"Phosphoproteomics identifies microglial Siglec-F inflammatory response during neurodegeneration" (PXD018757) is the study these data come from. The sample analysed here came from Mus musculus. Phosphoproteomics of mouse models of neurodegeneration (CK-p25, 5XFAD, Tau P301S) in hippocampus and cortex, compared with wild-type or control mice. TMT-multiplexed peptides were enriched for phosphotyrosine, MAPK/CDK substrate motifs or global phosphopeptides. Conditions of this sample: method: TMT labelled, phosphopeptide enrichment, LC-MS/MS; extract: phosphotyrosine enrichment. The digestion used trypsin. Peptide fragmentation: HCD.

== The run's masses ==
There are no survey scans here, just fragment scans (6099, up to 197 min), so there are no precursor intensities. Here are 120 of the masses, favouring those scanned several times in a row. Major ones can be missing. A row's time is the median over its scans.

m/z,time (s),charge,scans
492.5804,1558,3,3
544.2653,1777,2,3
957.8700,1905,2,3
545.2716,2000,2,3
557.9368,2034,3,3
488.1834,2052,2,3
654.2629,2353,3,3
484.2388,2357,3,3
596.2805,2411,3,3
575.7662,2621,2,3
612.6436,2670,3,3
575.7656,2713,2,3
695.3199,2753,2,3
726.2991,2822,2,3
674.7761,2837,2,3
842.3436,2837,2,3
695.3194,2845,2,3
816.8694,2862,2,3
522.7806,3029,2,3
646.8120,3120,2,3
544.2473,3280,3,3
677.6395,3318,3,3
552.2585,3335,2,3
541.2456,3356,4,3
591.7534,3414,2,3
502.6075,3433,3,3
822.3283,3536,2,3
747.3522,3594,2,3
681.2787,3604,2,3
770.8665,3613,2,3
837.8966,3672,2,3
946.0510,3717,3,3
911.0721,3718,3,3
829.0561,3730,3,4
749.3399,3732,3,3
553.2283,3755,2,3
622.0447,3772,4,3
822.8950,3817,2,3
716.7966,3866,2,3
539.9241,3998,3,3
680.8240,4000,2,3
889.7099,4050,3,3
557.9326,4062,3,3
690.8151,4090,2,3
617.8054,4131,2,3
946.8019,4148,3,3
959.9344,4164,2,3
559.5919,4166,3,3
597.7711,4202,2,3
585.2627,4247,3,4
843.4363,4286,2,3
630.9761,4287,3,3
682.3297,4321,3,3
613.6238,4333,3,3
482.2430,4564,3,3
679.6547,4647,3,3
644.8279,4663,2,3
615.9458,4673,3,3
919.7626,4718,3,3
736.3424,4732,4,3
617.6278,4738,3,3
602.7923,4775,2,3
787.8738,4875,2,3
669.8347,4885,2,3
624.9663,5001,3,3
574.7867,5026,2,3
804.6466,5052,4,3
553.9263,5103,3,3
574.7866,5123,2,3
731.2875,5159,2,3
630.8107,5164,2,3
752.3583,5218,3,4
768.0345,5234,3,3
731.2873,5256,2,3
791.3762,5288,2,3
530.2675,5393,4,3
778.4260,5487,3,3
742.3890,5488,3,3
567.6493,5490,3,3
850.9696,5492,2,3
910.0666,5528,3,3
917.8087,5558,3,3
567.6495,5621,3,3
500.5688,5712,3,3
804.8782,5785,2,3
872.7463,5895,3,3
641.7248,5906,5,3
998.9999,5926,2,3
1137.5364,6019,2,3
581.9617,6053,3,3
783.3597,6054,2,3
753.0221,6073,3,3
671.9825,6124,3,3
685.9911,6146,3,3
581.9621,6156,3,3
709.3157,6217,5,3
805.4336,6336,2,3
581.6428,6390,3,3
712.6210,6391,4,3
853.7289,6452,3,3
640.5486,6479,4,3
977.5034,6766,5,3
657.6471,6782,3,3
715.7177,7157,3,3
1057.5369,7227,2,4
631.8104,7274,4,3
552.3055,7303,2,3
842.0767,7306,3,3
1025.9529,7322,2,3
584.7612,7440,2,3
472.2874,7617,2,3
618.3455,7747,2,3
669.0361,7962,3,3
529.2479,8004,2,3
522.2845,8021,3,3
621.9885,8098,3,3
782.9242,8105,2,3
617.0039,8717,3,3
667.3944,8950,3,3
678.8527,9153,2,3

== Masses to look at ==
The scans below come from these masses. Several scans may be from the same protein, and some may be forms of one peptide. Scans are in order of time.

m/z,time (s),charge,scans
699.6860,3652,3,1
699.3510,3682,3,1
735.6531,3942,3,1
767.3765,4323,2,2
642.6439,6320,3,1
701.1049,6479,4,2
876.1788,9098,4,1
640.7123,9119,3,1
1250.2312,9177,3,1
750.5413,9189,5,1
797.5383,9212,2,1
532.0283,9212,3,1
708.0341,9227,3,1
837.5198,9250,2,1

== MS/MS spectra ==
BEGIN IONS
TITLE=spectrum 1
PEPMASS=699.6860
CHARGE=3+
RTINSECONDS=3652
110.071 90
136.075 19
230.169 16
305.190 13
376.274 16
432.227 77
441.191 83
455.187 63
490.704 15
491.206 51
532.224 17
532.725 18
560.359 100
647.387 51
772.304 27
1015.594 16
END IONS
Leading candidate: (+229.16)-SDPY(+79.97)HATTGPLSPSK(+229.16) via the M+1 peak
Chance of being right: 99%
Other possibilities: none
Interpreted peaks:
| m/z | ion |
|---|---|
| 560.359 | y3 |
| 110.071 | Imm-H |
| 432.227 | b2 |
| 455.187 | b5(2+) |
| 647.387 | y4 |
| 491.206 | b6(2+) M+1 |
| 772.304 | b4 |
| 136.075 | Imm-Y |
| 532.725 | b7-H2O(2+) M+1 |
| 532.224 | b7-H2O(2+) |
| 1015.594 | y8 |
| 376.274 | y1 |
| 230.169 | intact tag |
| 490.704 | b6(2+) |

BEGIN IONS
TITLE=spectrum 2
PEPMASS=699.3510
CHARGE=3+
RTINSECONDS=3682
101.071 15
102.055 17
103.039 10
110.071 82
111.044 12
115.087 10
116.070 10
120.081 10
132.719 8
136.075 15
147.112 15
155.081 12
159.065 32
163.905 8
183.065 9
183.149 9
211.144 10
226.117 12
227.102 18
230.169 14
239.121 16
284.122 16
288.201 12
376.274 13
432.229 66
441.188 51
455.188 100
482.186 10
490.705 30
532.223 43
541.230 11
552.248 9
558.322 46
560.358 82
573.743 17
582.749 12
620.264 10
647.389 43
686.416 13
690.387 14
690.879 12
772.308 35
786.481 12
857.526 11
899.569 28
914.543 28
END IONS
Leading candidate: (+229.16)-SDPY(+79.97)HATTGPLSPSK(+229.16)
Chance of being right: 99%
Other possibilities: none
Interpreted peaks:
| m/z | ion |
|---|---|
| 455.188 | b5(2+) |
| 110.071 | Imm-H |
| 560.358 | y3 |
| 432.229 | b2 |
| 647.389 | y4 |
| 532.223 | b7-H2O(2+) |
| 772.308 | b4 |
| 490.705 | b6(2+) |
| 914.543 | y7 |
| 136.075 | Imm-Y |
| 230.169 | intact tag |
| 376.274 | y1 |
| 582.749 | b8-H2O(2+) |
| 155.081 | int. GP |
| 541.230 | b7(2+) |
| 857.526 | y6 |
| 211.144 | int. PL |
| 620.264 | b9(2+) |
| 183.149 | int. PL-CO |

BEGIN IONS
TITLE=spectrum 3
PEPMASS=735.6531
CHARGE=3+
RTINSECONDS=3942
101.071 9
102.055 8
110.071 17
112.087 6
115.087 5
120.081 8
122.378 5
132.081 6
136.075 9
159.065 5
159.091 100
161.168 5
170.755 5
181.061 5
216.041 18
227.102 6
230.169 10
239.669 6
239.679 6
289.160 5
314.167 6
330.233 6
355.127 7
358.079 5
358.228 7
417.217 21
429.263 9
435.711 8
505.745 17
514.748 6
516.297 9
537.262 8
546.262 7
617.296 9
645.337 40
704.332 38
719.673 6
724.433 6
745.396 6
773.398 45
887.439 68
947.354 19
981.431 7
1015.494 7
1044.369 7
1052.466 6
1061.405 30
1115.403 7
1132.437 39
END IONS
Leading candidate: (+229.16)-QASEQNWANY(+79.97)SAEQNR
Chance of being right: 99%
Other possibilities: none
Interpreted peaks:
| m/z | ion |
|---|---|
| 159.091 | Imm-W |
| 887.439 | b6 |
| 773.398 | b5 |
| 645.337 | b4 |
| 1132.437 | y9 |
| 704.332 | y6 |
| 1061.405 | y8 |
| 417.217 | y3 |
| 947.354 | y7 |
| 216.041 | Imm-Y(ph) |
| 230.169 | intact tag |
| 516.297 | b3 |
| 101.071 | Imm-Q |
| 136.075 | Imm-Y |
| 429.263 | b2 |
| 617.296 | y5 |
| 102.055 | Imm-E |
| 358.228 | b1 |
| 1044.369 | y8-NH3 |
| 546.262 | y4 |
| 1115.403 | y9-NH3 |
| 745.396 | a5 |
| 112.087 | Imm-R-NH3 |
| 330.233 | a1 |
| 289.160 | y2 |
| 358.079 | int. NY(+79.97) |

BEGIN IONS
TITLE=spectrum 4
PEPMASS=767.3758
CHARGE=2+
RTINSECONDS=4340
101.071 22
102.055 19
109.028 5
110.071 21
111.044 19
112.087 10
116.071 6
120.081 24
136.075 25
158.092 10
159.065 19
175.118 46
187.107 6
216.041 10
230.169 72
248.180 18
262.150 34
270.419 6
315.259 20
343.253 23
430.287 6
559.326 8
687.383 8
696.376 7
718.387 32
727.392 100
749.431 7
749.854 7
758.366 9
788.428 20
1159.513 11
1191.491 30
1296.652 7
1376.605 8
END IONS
Leading candidate: (+229.16)-ISEQTY(+79.97)QLSR
Chance of being right: 99%
Other possibilities: none
Interpreted peaks:
| m/z | ion |
|---|---|
| 230.169 | intact tag |
| 175.118 | y1 |
| 262.150 | y2 |
| 718.387 | p-H3PO4(2+) |
| 1191.491 | y9 |
| 136.075 | Imm-Y |
| 343.253 | b1 |
| 101.071 | Imm-Q |
| 788.428 | b5 |
| 315.259 | a1 |
| 102.055 | Imm-E |
| 1159.513 | b7 |
| 158.092 | y1-NH3 |
| 216.041 | Imm-Y(ph) |
| 112.087 | Imm-R-NH3 |
| 758.366 | p-H2O(2+) |
| 559.326 | b3 |
| 687.383 | b4 |
| 430.287 | b2 |

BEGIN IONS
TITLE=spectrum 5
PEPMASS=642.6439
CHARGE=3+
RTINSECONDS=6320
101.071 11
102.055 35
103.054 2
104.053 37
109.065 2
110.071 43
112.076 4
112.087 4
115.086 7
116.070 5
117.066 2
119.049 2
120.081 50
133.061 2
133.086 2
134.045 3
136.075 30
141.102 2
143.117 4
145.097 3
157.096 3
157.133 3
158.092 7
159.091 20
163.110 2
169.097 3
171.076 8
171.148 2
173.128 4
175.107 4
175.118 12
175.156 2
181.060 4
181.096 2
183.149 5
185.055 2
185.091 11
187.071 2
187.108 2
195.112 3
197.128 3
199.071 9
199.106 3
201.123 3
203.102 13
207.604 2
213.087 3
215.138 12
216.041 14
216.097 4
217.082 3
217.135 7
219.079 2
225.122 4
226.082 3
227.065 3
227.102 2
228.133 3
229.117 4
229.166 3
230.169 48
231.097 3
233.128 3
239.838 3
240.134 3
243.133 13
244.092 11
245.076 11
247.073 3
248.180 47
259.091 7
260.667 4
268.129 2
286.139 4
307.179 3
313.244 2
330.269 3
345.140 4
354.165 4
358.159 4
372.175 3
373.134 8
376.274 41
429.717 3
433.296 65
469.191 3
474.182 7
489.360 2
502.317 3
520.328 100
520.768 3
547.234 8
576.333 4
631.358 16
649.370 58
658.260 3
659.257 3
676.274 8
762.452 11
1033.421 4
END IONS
Leading candidate: TTTNEELEDMLESGK(+229.16)
Chance of being right: 99%
Other possibilities: none
Interpreted peaks:
| m/z | ion |
|---|---|
| 520.328 | y3 |
| 433.296 | y2 |
| 649.370 | y4 |
| 230.169 | intact tag |
| 376.274 | y1 |
| 104.053 | Imm-M |
| 102.055 | Imm-E |
| 631.358 | y4-H2O |
| 203.102 | b2 |
| 762.452 | y5 |
| 185.091 | b2-H2O |
| 676.274 | b6 |
| 373.134 | int. NEE |
| 547.234 | b5 |
| 474.182 | int. TNEE |
| 175.107 | a2 |
| 354.165 | int. EEL-H2O |
| 260.667 | y3(2+) |
| 358.159 | int. LED |
| 286.139 | b3-H2O |
| 345.140 | int. TNE |
| 1033.421 | b9 |
| 372.175 | int. EEL |
| 658.260 | b6-H2O |
| 502.317 | y3-H2O |

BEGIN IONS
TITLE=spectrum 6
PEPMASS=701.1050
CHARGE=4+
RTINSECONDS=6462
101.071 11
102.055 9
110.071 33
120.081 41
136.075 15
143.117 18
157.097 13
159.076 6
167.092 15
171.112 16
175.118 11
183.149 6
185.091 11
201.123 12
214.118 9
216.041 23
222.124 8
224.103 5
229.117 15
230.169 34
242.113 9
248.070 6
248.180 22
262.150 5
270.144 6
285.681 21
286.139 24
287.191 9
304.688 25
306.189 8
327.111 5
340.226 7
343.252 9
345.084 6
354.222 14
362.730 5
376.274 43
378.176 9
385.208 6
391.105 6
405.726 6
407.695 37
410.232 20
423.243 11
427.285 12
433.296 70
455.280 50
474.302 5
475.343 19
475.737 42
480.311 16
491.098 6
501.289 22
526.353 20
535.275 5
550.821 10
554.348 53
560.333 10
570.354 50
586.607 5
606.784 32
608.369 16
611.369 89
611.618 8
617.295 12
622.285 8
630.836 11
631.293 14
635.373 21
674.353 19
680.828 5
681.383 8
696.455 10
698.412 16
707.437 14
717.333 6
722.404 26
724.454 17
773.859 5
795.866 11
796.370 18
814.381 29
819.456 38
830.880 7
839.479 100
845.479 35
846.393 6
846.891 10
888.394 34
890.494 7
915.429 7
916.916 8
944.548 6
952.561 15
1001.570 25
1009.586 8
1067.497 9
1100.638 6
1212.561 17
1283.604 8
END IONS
Leading candidate: (+229.16)-GPAVGIDLGTTY(+79.97)SC(+57.02)VGVFQHGK(+229.16)
Chance of being right: 95%
Other possibilities: none
Interpreted peaks:
| m/z | ion |
|---|---|
| 839.479 | b7 |
| 611.369 | b5 |
| 433.296 | y2 |
| 554.348 | b4 |
| 570.354 | y3 |
| 455.280 | b3 |
| 376.274 | y1 |
| 120.081 | Imm-F |
| 845.479 | y5 |
| 230.169 | intact tag |
| 888.394 | y13-NH3(2+) |
| 110.071 | Imm-H |
| 1001.570 | y7 |
| 286.139 | int. GID |
| 216.041 | Imm-Y(ph) |
| 501.289 | y7(2+) |
| 285.681 | y3(2+) |
| 526.353 | a4 |
| 674.353 | y10(2+) |
| 796.370 | y11(2+) M+1 |
| 143.117 | int. AV-CO |
| 724.454 | b6 |
| 698.412 | y4 |
| 171.112 | int. AV |
| 952.561 | b8 |
| 229.117 | int. ID |
| 136.075 | Imm-Y |
| 157.097 | int. VG |
| 201.123 | int. ID-CO |
| 427.285 | a3 |
| 101.071 | Imm-Q |
| 423.243 | y5(2+) |
| 795.866 | y11(2+) |
| 630.836 | y9(2+) |
| 696.455 | a6 |
| 846.891 | y12(2+) M+1 |
| 550.821 | y8(2+) |
| 287.191 | b1 |
| 1009.586 | b9 |
| 916.916 | y14-NH3(2+) |
| 681.383 | y4-NH3 |
| 846.393 | y12(2+) |
| 345.084 | int. TY(+79.97) |
| 944.548 | y6 |
| 1100.638 | y8 |
| 491.098 | int. Y(+79.97)SC(+57.02) |
| 159.076 | int. GT |
| 385.208 | int. VGID |
| 248.070 | int. SC(+57.02) |

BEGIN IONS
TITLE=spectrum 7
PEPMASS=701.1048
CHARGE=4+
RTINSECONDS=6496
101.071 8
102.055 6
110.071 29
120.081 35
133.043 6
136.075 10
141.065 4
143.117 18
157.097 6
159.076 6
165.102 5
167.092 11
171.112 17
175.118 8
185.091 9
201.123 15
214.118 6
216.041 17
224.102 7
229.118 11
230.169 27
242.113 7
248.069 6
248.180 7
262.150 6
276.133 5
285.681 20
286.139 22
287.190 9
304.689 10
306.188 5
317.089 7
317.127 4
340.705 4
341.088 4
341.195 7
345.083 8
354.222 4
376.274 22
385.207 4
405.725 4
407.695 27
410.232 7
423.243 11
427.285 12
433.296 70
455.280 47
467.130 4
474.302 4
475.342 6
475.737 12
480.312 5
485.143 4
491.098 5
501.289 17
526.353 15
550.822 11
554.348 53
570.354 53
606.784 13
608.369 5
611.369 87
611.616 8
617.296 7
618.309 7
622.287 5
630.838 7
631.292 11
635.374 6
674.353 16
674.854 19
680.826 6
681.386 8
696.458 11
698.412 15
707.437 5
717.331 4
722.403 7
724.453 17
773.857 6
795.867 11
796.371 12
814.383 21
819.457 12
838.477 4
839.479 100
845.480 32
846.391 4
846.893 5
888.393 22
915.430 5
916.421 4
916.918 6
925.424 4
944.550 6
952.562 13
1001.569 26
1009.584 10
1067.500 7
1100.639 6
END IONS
The same precursor as scan 6. Recurring here: scan 6's y7, y7(2+), y8, y8(2+), y9(2+), y10(2+), y11(2+) and y12(2+).
Leading candidate: (+229.16)-GPAVGIDLGTTY(+79.97)SC(+57.02)VGVFQHGK(+229.16)
Chance of being right: 98%
Other possibilities: none
Interpreted peaks:
| m/z | ion |
|---|---|
| 839.479 | b7 |
| 611.369 | b5 |
| 433.296 | y2 |
| 570.354 | y3 |
| 554.348 | b4 |
| 455.280 | b3 |
| 120.081 | Imm-F |
| 845.480 | y5 |
| 110.071 | Imm-H |
| 230.169 | intact tag |
| 1001.569 | y7 |
| 376.274 | y1 |
| 286.139 | int. GID |
| 285.681 | y3(2+) |
| 674.854 | y10(2+) M+1 |
| 143.117 | int. AV-CO |
| 216.041 | Imm-Y(ph) |
| 724.453 | b6 |
| 501.289 | y7(2+) |
| 171.112 | int. AV |
| 674.353 | y10(2+) |
| 526.353 | a4 |
| 698.412 | y4 |
| 201.123 | int. ID-CO |
| 952.562 | b8 |
| 796.371 | y11(2+) M+1 |
| 427.285 | a3 |
| 229.118 | int. ID |
| 423.243 | y5(2+) |
| 696.458 | a6 |
| 795.867 | y11(2+) |
| 550.822 | y8(2+) |
| 136.075 | Imm-Y |
| 1009.584 | b9 |
| 287.190 | b1 |
| 345.083 | int. TY(+79.97) |
| 681.386 | y4-NH3 |
| 101.071 | Imm-Q |
| 630.838 | y9(2+) |
| 341.195 | y4-NH3(2+) |
| 317.089 | int. TY(+79.97)-CO |
| 159.076 | int. GT |
| 248.069 | int. SC(+57.02) |
| 916.918 | y14-NH3(2+) |
| 133.043 | Imm-C(cam) |
| 1100.639 | y8 |
| 944.550 | y6 |
| 157.097 | int. VG |
| 846.893 | y12(2+) M+1 |
| 276.133 | int. FQ |
| 491.098 | int. Y(+79.97)SC(+57.02) |
| 925.424 | y14(2+) |
| 916.421 | y14-H2O(2+) |
| 846.391 | y12(2+) |
| 317.127 | int. C(+57.02)VG |
| 141.065 | int. GT-H2O |
| 385.207 | int. VGID |

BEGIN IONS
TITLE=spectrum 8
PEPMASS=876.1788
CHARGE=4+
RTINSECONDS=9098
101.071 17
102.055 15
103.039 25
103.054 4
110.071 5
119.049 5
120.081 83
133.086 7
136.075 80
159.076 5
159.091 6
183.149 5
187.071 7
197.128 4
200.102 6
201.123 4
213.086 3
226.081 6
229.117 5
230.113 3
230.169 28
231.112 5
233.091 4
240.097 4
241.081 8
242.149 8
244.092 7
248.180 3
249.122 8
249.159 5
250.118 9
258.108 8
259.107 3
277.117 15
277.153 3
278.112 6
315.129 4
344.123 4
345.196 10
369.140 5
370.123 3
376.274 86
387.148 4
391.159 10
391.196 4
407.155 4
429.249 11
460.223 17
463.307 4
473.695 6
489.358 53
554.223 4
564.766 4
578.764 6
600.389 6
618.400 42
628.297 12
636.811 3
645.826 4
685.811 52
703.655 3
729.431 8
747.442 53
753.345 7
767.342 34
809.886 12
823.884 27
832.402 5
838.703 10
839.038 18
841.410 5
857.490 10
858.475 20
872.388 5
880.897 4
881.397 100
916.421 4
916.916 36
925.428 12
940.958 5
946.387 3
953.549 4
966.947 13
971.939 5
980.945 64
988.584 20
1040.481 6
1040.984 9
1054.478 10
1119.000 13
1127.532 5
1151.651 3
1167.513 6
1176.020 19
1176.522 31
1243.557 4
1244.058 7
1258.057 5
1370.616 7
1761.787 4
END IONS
Leading candidate: (+229.16)-DDSY(+79.97)RPIVDYIDAQFENYLQEELK(+229.16)
Chance of being right: 99%
Other possibilities: none
Interpreted peaks:
| m/z | ion |
|---|---|
| 881.397 | b12(2+) |
| 376.274 | y1 |
| 120.081 | Imm-F |
| 136.075 | Imm-Y |
| 980.945 | b14(2+) |
| 747.442 | y4 |
| 489.358 | y2 |
| 685.811 | b9(2+) |
| 618.400 | y3 |
| 916.916 | b13(2+) |
| 767.342 | b10(2+) |
| 1176.522 | b17(2+) M+1 |
| 230.169 | intact tag |
| 823.884 | b11(2+) |
| 858.475 | y5-NH3 |
| 988.584 | y6 |
| 1176.020 | b17(2+) |
| 101.071 | Imm-Q |
| 460.223 | b2 |
| 277.117 | int. FE |
| 102.055 | Imm-E |
| 1119.000 | b16(2+) |
| 628.297 | b8(2+) |
| 429.249 | y5-H2O(2+) |
| 1054.478 | b15(2+) |
| 345.196 | b1 |
| 857.490 | y5-H2O |
| 391.159 | int. FEN |
| 250.118 | int. NY-CO |
| 249.122 | int. FE-CO |
| 729.431 | y4-H2O |
| 258.108 | int. QE |
| 242.149 | int. LQ |
| 1370.616 | b9 |
| 187.071 | int. DA |
| 244.092 | int. EN |
| 1167.513 | b17-NH3(2+) |
| 226.081 | int. EN-H2O |
| 473.695 | b5(2+) |
| 278.112 | int. NY |
| 200.102 | int. AQ |
| 600.389 | y3-H2O |
| 578.764 | b7(2+) |
| 872.388 | b12-H2O(2+) |
| 971.939 | b14-H2O(2+) |
| 159.076 | int. DA-CO |
| 369.140 | int. QEE-H2O |
| 229.117 | int. ID |
| 249.159 | int. YI-CO |
| 554.223 | int. FENY |
| 387.148 | int. QEE |
| 315.129 | int. DAQ |
| 407.155 | int. ENY |
| 240.097 | int. QE-H2O |
| 201.123 | int. ID-CO |
| 1761.787 | b12 |
| 391.196 | int. NYL |
| 1151.651 | y7 |
| 259.107 | int. FE-H2O |
| 946.387 | b5 |
| 230.113 | int. QE-CO |
| 277.153 | int. YI |

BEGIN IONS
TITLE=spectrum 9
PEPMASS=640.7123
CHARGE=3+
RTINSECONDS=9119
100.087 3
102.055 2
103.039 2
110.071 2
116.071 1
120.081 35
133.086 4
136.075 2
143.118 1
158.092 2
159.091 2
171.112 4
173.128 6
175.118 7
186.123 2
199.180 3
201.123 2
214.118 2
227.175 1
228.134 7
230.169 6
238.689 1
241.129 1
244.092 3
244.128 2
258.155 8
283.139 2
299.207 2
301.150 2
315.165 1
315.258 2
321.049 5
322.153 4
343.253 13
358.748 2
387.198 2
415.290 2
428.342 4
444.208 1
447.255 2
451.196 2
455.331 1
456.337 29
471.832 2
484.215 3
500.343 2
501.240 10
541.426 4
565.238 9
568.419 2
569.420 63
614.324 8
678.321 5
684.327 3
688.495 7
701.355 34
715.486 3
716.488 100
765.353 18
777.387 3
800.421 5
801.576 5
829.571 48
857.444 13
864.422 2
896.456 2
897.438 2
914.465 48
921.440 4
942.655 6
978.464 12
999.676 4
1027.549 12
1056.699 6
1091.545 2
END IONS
Leading candidate: (+229.16)-LIIFILGGVSLNEM(+15.99)R
Chance of being right: 99%
Other possibilities: none
Interpreted peaks:
| m/z | ion |
|---|---|
| 716.488 | b4 |
| 569.420 | b3 |
| 914.465 | y9-CH4SO |
| 829.571 | b5 |
| 120.081 | Imm-F |
| 701.355 | y6-CH4SO |
| 456.337 | b2 |
| 765.353 | y6 |
| 343.253 | b1 |
| 857.444 | y8-CH4SO |
| 1027.549 | y10-CH4SO |
| 978.464 | y9 |
| 501.240 | y4-CH4SO |
| 565.238 | y4 |
| 614.324 | y5-CH4SO |
| 258.155 | y2-CH4SO |
| 688.495 | a4 |
| 175.118 | y1 |
| 228.134 | int. LN |
| 1056.699 | b8 |
| 942.655 | b6 |
| 173.128 | int. SL-CO |
| 230.169 | intact tag |
| 678.321 | y5 |
| 800.421 | y7-CH4SO |
| 801.576 | a5 |
| 171.112 | int. LG |
| 999.676 | b7 |
| 541.426 | a3 |
| 921.440 | y8 |
| 322.153 | y2 |
| 428.342 | a2 |
| 244.092 | int. NE |
| 199.180 | int. II-CO |
| 315.258 | a1 |
| 1091.545 | y10 |
| 201.123 | int. SL |
| 158.092 | y1-NH3 |
| 387.198 | y3-CH4SO |
| 214.118 | int. GGV |
| 864.422 | y7 |
| 451.196 | y3 |
| 301.150 | int. GGVS |
| 244.128 | int. GVS |
| 102.055 | Imm-E |
| 315.165 | int. SLN |
| 227.175 | int. II |
| 444.208 | int. SLNE |
| 143.118 | int. LG-CO |

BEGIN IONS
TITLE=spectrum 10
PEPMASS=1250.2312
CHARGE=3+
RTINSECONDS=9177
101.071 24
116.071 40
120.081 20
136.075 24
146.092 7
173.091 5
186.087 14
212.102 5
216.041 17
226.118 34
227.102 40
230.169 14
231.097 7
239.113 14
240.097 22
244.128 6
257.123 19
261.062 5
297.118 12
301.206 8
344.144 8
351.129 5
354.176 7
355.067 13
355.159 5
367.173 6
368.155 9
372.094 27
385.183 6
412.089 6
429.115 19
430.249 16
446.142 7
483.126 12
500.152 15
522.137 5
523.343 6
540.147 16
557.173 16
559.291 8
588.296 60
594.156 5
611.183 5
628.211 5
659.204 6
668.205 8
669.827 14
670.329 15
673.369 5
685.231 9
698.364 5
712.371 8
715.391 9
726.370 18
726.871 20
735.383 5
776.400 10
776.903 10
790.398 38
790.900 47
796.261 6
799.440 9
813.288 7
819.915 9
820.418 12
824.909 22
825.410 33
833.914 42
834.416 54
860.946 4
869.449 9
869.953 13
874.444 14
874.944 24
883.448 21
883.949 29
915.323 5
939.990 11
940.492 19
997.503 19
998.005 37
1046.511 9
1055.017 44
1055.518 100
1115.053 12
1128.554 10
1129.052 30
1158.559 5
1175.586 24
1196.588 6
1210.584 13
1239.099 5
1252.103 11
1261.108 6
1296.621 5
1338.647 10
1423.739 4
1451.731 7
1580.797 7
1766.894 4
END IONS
Leading candidate: (+229.16)-AEERPTFDYLQSVLDDFY(+79.97)TATEGQYQQQP
Chance of being right: 50%
Other possibilities: (+229.16)-AEERPTFDYLQSVLDDFYTATEGQY(+79.97)QQQP (confidence 45%)
Interpreted peaks under the best match:
| m/z | ion |
|---|---|
| 1055.518 | b16(2+) M+1 |
| 588.296 | b8(2+) |
| 834.416 | b12(2+) M+1 |
| 790.900 | b11(2+) M+1 |
| 1055.017 | b16(2+) |
| 833.914 | b12(2+) |
| 116.071 | y1 |
| 227.102 | y2-NH3 |
| 790.398 | b11(2+) |
| 998.005 | b15(2+) M+1 |
| 226.118 | y2-H2O |
| 825.410 | b12-H2O(2+) M+1 |
| 883.949 | b13(2+) M+1 |
| 874.944 | b13-H2O(2+) M+1 |
| 1175.586 | b8 |
| 136.075 | Imm-Y |
| 101.071 | Imm-Q |
| 824.909 | b12-H2O(2+) |
| 883.448 | b13(2+) |
| 120.081 | Imm-F |
| 726.871 | b10(2+) M+1 |
| 997.503 | b15(2+) |
| 940.492 | b14(2+) M+1 |
| 726.370 | b10(2+) |
| 216.041 | Imm-Y(ph) |
| 430.249 | b2 |
| 670.329 | b9(2+) M+1 |
| 230.169 | intact tag |
| 669.827 | b9(2+) |
| 874.444 | b13-H2O(2+) |
| 939.990 | b14(2+) |
| 1128.554 | b17(2+) |
| 1338.647 | b9 |
| 715.391 | b4 |
| 1046.511 | b16-NH3(2+) |
| 301.206 | b1 |
| 344.144 | int. LDD |
| 559.291 | b3 |
| 354.176 | y3-H2O |
| 1451.731 | b10 |
| 244.128 | y2 |
| 385.183 | int. QQQ |
| 355.159 | y3-NH3 |
| 1158.559 | b8-NH3 |
| 698.364 | b4-NH3 |
| 1423.739 | a10 |

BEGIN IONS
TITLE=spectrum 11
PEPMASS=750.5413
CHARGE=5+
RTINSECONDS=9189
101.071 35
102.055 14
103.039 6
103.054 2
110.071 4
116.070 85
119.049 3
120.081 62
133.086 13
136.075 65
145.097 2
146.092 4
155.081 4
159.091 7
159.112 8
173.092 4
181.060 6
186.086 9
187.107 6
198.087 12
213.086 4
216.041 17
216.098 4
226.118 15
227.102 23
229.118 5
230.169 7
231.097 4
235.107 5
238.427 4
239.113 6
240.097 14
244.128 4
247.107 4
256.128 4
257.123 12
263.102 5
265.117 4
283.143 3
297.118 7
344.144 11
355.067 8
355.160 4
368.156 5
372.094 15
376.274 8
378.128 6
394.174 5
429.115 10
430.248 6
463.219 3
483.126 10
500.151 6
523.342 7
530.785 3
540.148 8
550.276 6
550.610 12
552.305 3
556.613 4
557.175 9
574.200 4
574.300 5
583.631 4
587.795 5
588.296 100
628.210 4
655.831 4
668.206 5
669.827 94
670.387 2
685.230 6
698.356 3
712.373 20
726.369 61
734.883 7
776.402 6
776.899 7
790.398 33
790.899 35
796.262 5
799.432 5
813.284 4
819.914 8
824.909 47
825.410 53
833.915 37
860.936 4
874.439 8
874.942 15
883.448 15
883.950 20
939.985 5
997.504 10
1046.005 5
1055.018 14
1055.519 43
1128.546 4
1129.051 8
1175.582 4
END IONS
Leading candidate: (+229.16)-AEERPTFDYLQSVLDDFY(+79.97)TATEGQYQQQP
Chance of being right: 50%
Other possibilities: (+229.16)-AEERPTFDYLQSVLDDFYTATEGQY(+79.97)QQQP (confidence 45%)
Interpreted peaks under the best match:
| m/z | ion |
|---|---|
| 588.296 | b8(2+) |
| 669.827 | b9(2+) |
| 116.070 | y1 |
| 136.075 | Imm-Y |
| 120.081 | Imm-F |
| 726.369 | b10(2+) |
| 825.410 | b12-H2O(2+) M+1 |
| 824.909 | b12-H2O(2+) |
| 833.915 | b12(2+) |
| 790.899 | b11(2+) M+1 |
| 101.071 | Imm-Q |
| 790.398 | b11(2+) |
| 227.102 | y2-NH3 |
| 883.950 | b13(2+) M+1 |
| 216.041 | Imm-Y(ph) |
| 226.118 | y2-H2O |
| 874.942 | b13-NH3(2+) |
| 883.448 | b13(2+) |
| 102.055 | Imm-E |
| 1055.018 | b16(2+) |
| 257.123 | int. QQ |
| 198.087 | int. QS-H2O |
| 344.144 | int. LDD |
| 997.504 | b15(2+) |
| 186.086 | int. GQ |
| 874.439 | b13-H2O(2+) |
| 159.112 | int. SV-CO |
| 1129.051 | b17(2+) M+1 |
| 230.169 | intact tag |
| 378.128 | int. DDF |
| 187.107 | int. SV |
| 430.248 | b2 |
| 235.107 | int. FD-CO |
| 263.102 | int. FD |
| 229.118 | int. LD |
| 939.985 | b14(2+) |
| 1046.005 | b16-H2O(2+) |
| 1175.582 | b8 |
| 355.160 | y3-NH3 |
| 244.128 | y2 |
| 216.098 | int. QS |
| 173.092 | int. TA |
| 213.086 | int. TE-H2O |
| 231.097 | int. TE |
| 1128.546 | b17(2+) |
| 155.081 | int. TA-H2O |
| 530.785 | b7(2+) |
| 145.097 | int. TA-CO |

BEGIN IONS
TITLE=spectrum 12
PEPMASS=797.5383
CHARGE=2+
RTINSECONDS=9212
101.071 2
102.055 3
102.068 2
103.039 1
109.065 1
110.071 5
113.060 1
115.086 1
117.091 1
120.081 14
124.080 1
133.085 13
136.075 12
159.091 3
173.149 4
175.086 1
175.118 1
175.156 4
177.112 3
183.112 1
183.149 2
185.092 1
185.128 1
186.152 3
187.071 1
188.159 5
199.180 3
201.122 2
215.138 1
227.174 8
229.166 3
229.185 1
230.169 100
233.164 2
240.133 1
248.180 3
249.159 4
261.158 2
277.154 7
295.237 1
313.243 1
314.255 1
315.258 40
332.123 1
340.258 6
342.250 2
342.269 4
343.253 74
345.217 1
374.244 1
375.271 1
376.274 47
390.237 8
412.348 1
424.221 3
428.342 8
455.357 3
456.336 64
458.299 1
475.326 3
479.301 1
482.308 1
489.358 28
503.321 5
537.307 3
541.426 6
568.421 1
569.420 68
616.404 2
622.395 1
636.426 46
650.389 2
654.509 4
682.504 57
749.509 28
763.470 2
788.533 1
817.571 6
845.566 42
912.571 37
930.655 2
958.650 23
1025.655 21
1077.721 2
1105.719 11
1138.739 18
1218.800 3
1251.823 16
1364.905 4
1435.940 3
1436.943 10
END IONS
Leading candidate: (+229.16)-IILLYIFLK(+229.16)
Chance of being right: 99%
Other possibilities: none
Interpreted peaks:
| m/z | ion |
|---|---|
| 230.169 | intact tag |
| 343.253 | b1 |
| 569.420 | b3 |
| 456.336 | b2 |
| 682.504 | b4 |
| 376.274 | y1 |
| 636.426 | y3 |
| 845.566 | b5 |
| 315.258 | a1 |
| 912.571 | y5 |
| 749.509 | y4 |
| 489.358 | y2 |
| 958.650 | b6 |
| 1025.655 | y6 |
| 1138.739 | y7 |
| 1251.823 | y8 |
| 120.081 | Imm-F |
| 136.075 | Imm-Y |
| 1105.719 | b7 |
| 428.342 | a2 |
| 227.174 | int. IL |
| 390.237 | int. LLY |
| 277.154 | int. LY |
| 541.426 | a3 |
| 340.258 | int. ILL |
| 817.571 | a5 |
| 503.321 | int. ILLY |
| 249.159 | int. LY-CO |
| 654.509 | a4 |
| 1218.800 | b8 |
| 424.221 | int. YIF |
| 537.307 | int. LYIF |
| 199.180 | int. IL-CO |
| 261.158 | int. IF |
| 930.655 | a6 |
| 1077.721 | a7 |
| 233.164 | int. IF-CO |
| 788.533 | p-H2O(2+) |
| 374.244 | int. IFL |

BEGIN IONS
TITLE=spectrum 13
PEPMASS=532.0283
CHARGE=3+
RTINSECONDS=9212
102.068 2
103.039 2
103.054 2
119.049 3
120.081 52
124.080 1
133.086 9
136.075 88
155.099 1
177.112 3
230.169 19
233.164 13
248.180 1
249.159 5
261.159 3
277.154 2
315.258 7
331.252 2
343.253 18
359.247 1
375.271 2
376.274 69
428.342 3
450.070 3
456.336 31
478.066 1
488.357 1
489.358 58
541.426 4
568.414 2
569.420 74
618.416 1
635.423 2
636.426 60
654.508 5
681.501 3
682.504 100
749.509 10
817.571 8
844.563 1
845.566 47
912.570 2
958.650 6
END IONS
Same neutral mass as scan 12, in a different charge state and at about the same time. Shared peaks include scan 12's b4, b5, b6, y1, y2, y3, y4 and y5.
Leading candidate: (+229.16)-IILLYIFLK(+229.16)
Chance of being right: 99%
Other possibilities: none
Interpreted peaks:
| m/z | ion |
|---|---|
| 682.504 | b4 |
| 136.075 | Imm-Y |
| 569.420 | b3 |
| 376.274 | y1 |
| 636.426 | y3 |
| 489.358 | y2 |
| 120.081 | Imm-F |
| 845.566 | b5 |
| 456.336 | b2 |
| 230.169 | intact tag |
| 343.253 | b1 |
| 233.164 | int. IF-CO |
| 749.509 | y4 |
| 817.571 | a5 |
| 315.258 | a1 |
| 958.650 | b6 |
| 654.508 | a4 |
| 249.159 | int. LY-CO |
| 541.426 | a3 |
| 428.342 | a2 |
| 261.159 | int. IF |
| 277.154 | int. LY |
| 912.570 | y5 |
| 359.247 | y1-NH3 |
| 618.416 | y3-H2O |

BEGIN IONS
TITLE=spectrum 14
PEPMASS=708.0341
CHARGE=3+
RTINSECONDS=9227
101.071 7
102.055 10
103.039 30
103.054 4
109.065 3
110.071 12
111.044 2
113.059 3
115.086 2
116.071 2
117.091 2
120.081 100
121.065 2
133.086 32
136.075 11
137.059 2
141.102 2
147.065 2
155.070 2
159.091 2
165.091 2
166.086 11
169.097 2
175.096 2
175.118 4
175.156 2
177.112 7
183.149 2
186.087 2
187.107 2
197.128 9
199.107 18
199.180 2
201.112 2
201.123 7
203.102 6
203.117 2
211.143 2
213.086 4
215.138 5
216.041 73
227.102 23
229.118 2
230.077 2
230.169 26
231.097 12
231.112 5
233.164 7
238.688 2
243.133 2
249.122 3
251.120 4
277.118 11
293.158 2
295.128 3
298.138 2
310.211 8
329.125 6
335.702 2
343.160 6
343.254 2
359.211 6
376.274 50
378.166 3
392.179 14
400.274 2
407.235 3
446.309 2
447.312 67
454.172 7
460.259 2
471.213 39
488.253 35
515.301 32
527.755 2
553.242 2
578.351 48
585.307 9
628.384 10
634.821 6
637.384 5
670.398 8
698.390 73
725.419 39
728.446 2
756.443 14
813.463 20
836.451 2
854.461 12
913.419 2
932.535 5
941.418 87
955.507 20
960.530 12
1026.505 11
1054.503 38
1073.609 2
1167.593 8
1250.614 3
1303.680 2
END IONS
Leading candidate: (+229.16)-EEPIY(+79.97)IITEFMAK(+229.16)
Chance of being right: 99%
Other possibilities: none
Interpreted peaks:
| m/z | ion |
|---|---|
| 120.081 | Imm-F |
| 941.418 | b5 |
| 698.390 | b4 |
| 216.041 | Imm-Y(ph) |
| 447.312 | y2 |
| 376.274 | y1 |
| 578.351 | y3 |
| 725.419 | y4 |
| 1054.503 | b6 |
| 488.253 | b2 |
| 230.169 | intact tag |
| 227.102 | int. EP |
| 955.507 | y6 |
| 199.107 | int. EP-CO |
| 854.461 | y5 |
| 231.097 | int. TE |
| 136.075 | Imm-Y |
| 277.118 | int. EF |
| 1026.505 | a6 |
| 102.055 | Imm-E |
| 197.128 | int. IT-H2O |
| 585.307 | b3 |
| 670.398 | a4 |
| 1167.593 | b7 |
| 454.172 | int. PIY(+79.97) |
| 203.102 | int. TE-CO |
| 359.211 | b1 |
| 215.138 | int. IT |
| 213.086 | int. TE-H2O |
| 249.122 | int. EF-CO |
| 378.166 | int. TEF |
| 1250.614 | b8-H2O |
| 836.451 | y5-H2O |
| 460.259 | a2 |
| 211.143 | int. PI |
| 183.149 | int. PI-CO |
| 913.419 | a5 |

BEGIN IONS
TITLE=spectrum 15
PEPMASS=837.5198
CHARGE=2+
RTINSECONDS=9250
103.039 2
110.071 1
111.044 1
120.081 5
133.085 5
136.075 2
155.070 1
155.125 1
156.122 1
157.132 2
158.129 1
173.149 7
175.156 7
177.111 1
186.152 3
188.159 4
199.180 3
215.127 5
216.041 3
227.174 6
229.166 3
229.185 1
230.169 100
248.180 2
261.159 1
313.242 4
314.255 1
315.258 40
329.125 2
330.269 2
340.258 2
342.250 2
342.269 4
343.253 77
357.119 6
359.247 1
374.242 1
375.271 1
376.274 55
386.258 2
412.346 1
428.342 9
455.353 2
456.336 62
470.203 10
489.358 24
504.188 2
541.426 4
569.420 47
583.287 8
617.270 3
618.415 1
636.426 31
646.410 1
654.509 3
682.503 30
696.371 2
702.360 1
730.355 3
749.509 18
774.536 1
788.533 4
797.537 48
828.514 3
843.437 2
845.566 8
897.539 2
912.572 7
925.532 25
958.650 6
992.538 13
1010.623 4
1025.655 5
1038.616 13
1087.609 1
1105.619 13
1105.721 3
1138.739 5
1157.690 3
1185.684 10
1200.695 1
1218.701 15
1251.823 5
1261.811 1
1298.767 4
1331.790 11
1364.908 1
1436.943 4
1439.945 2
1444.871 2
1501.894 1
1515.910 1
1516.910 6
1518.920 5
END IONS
Against scan 13, the neutral mass is about 79.96 Da heavier. Shared peaks include that scan's b1, b2, b3, b4, y1, y2, y3 and y4. Shifted by that mass: scan 13's b5 to 925.532, b6 to 1038.616, y5 to 992.538.
Leading candidate: (+229.16)-IILLY(+79.97)IFLK(+229.16)
Chance of being right: 99%
Other possibilities: none
Interpreted peaks:
| m/z | ion |
|---|---|
| 230.169 | intact tag |
| 343.253 | b1 |
| 456.336 | b2 |
| 376.274 | y1 |
| 569.420 | b3 |
| 315.258 | a1 |
| 636.426 | y3 |
| 682.503 | b4 |
| 925.532 | b5 |
| 489.358 | y2 |
| 749.509 | y4 |
| 1218.701 | y7 |
| 1038.616 | b6 |
| 1105.619 | y6 |
| 992.538 | y5 |
| 1331.790 | y8 |
| 470.203 | int. LLY(+79.97) |
| 1185.684 | b7 |
| 428.342 | a2 |
| 583.287 | int. ILLY(+79.97) |
| 357.119 | int. LY(+79.97) |
| 227.174 | int. IL |
| 120.081 | Imm-F |
| 1298.767 | b8 |
| 541.426 | a3 |
| 788.533 | p-H3PO4(2+) |
| 1010.623 | a6 |
| 828.514 | p-H2O(2+) |
| 216.041 | Imm-Y(ph) |
| 617.270 | int. LY(+79.97)IF |
| 199.180 | int. IL-CO |
| 1157.690 | a7 |
| 654.509 | a4 |
| 340.258 | int. ILL |
| 504.188 | int. Y(+79.97)IF |
| 136.075 | Imm-Y |
| 329.125 | int. LY(+79.97)-CO |
| 897.539 | a5 |
| 359.247 | y1-NH3 |
| 618.415 | y3-H2O |
| 374.242 | int. IFL |
| 261.159 | int. IF |

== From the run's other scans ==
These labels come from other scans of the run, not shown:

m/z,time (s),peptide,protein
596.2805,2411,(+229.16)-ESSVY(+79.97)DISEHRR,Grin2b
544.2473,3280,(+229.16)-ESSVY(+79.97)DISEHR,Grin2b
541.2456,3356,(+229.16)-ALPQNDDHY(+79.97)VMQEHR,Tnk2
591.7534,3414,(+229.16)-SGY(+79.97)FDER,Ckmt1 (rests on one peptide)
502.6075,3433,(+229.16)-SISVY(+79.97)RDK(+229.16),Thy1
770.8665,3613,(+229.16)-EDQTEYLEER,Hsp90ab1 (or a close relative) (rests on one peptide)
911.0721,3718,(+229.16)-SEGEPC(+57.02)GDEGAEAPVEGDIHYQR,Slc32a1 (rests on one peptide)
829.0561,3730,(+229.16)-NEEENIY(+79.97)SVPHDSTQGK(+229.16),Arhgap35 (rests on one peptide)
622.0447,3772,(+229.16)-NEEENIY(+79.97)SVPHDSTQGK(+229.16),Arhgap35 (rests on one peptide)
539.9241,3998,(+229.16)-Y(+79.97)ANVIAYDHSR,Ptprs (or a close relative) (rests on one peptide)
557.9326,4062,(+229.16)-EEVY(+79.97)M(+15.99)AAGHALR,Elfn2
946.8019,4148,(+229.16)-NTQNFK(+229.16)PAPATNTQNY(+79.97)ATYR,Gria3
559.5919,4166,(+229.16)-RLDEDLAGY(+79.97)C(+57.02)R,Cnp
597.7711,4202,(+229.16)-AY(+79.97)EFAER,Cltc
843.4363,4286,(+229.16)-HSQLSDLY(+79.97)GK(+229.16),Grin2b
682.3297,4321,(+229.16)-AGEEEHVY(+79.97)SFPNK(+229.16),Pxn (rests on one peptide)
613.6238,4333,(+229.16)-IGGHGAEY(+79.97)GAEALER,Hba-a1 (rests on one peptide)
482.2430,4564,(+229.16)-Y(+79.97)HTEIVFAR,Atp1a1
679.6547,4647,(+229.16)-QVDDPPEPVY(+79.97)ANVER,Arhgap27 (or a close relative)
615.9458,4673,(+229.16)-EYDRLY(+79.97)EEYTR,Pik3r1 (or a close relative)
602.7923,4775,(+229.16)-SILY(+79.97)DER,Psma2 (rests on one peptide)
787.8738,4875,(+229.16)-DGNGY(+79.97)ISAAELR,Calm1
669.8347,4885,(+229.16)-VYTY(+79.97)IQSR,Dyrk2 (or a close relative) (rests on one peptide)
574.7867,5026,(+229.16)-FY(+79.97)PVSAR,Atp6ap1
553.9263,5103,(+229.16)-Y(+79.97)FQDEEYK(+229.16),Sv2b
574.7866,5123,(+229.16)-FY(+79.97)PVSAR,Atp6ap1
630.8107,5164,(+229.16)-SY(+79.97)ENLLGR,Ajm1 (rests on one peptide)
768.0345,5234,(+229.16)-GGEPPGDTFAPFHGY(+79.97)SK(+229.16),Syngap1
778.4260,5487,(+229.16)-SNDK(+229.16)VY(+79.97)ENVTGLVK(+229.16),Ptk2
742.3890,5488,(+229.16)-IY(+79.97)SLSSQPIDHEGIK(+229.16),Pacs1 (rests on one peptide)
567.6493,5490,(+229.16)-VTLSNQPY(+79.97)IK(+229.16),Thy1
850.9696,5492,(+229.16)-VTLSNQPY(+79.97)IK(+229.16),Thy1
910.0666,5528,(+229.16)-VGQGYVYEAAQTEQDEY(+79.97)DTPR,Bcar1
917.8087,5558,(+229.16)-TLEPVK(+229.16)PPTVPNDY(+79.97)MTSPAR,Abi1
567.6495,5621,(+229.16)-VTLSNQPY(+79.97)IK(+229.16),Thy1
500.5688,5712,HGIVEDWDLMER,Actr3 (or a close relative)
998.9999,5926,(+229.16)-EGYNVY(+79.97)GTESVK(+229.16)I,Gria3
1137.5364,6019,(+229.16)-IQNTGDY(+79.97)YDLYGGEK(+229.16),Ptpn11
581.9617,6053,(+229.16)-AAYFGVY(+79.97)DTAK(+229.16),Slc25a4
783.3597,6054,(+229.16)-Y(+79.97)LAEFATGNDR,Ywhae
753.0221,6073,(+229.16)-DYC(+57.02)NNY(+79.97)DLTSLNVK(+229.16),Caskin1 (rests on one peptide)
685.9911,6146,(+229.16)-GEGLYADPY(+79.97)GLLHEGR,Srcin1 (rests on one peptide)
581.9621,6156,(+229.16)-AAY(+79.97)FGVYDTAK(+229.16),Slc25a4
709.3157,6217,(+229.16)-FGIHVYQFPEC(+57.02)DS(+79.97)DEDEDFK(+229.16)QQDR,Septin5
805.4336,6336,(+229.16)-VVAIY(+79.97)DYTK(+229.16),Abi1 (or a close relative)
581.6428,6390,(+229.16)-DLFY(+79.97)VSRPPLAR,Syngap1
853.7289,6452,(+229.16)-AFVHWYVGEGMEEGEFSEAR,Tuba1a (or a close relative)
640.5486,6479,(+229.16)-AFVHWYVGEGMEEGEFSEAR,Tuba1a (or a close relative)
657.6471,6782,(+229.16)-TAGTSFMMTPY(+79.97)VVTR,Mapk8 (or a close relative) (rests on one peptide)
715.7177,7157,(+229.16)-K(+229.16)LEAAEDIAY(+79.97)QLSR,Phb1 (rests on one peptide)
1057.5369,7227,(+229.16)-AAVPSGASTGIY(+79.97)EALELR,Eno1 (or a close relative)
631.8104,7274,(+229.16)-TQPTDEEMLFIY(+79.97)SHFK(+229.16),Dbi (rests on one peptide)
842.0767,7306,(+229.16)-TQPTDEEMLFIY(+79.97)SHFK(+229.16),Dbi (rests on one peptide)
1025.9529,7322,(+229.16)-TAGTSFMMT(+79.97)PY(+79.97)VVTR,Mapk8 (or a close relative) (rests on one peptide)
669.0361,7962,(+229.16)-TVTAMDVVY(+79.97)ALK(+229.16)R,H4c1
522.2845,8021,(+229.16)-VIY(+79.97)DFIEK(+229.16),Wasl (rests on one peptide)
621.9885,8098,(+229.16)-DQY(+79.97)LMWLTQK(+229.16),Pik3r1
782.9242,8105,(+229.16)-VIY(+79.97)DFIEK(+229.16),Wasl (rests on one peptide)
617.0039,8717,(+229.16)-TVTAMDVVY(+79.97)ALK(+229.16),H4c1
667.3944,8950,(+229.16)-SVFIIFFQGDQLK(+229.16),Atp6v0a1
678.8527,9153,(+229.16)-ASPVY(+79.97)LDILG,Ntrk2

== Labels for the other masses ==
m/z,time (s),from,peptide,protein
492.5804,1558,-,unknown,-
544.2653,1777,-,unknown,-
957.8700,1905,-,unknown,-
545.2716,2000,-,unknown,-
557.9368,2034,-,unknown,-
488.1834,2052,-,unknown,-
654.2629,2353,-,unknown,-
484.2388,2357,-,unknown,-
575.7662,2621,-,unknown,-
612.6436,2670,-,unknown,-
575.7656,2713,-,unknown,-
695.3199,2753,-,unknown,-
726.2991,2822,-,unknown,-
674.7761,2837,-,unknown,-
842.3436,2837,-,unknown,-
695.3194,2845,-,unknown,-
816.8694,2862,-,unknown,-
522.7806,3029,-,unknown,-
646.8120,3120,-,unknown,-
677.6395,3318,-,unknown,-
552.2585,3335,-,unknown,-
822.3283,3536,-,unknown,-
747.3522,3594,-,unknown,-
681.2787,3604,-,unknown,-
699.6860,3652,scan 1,(+229.16)-SDPY(+79.97)HATTGPLSPSK(+229.16) via the M+1 peak,Gja1
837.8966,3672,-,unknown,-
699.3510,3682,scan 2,(+229.16)-SDPY(+79.97)HATTGPLSPSK(+229.16),Gja1
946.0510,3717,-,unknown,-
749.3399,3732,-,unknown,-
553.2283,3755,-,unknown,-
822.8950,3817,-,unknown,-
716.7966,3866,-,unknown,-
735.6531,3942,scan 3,(+229.16)-QASEQNWANY(+79.97)SAEQNR,Gja1
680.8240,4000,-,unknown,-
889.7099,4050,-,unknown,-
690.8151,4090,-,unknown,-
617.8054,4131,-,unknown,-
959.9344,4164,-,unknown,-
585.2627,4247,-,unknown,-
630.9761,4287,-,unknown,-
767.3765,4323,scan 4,(+229.16)-ISEQTY(+79.97)QLSR,Stxbp1
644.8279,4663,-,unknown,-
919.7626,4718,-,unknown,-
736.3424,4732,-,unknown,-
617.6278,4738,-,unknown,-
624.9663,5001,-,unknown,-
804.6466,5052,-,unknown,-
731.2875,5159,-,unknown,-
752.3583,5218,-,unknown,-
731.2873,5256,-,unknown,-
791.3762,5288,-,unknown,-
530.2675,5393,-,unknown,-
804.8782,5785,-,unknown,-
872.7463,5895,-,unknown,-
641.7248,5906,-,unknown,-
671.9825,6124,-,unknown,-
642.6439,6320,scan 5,TTTNEELEDMLESGK(+229.16),Stx1b
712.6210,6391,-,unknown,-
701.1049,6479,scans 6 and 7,(+229.16)-GPAVGIDLGTTY(+79.97)SC(+57.02)VGVFQHGK(+229.16),Hspa8
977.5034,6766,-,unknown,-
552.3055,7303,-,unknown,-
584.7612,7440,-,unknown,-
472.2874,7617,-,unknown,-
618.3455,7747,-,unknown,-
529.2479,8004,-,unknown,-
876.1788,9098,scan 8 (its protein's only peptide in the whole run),(+229.16)-DDSY(+79.97)RPIVDYIDAQFENYLQEELK(+229.16),Septin8 (rests on one peptide)
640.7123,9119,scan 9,(+229.16)-LIIFILGGVSLNEM(+15.99)R,Stxbp1
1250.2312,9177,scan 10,(+229.16)-AEERPTFDYLQSVLDDFY(+79.97)TATEGQYQQQP (site uncertain),Lyn
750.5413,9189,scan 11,(+229.16)-AEERPTFDYLQSVLDDFY(+79.97)TATEGQYQQQP (site uncertain),Lyn
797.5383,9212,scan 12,(+229.16)-IILLYIFLK(+229.16),Stxbp1
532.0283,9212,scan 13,(+229.16)-IILLYIFLK(+229.16),Stxbp1
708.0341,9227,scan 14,(+229.16)-EEPIY(+79.97)IITEFMAK(+229.16),Lyn
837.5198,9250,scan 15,(+229.16)-IILLY(+79.97)IFLK(+229.16),Stxbp1

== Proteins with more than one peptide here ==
- Scans 1, 2 and 3: 2 peptides of Gap junction alpha-1 protein (Gja1, P23242). These scans cover residues 244-258 and 304-319 of its 382 residues.
- Scans 4, 9, 12, 13 and 15: 3 peptides of Syntaxin-binding protein 1 (Stxbp1, O08599). These scans cover residues 407-415, 468-477 and 537-551 of its 594 residues.
- Scans 10, 11 and 14: 2 peptides of Tyrosine-protein kinase Lyn (Lyn, P25911). These scans cover residues 312-324 and 484-512 of its 512 residues.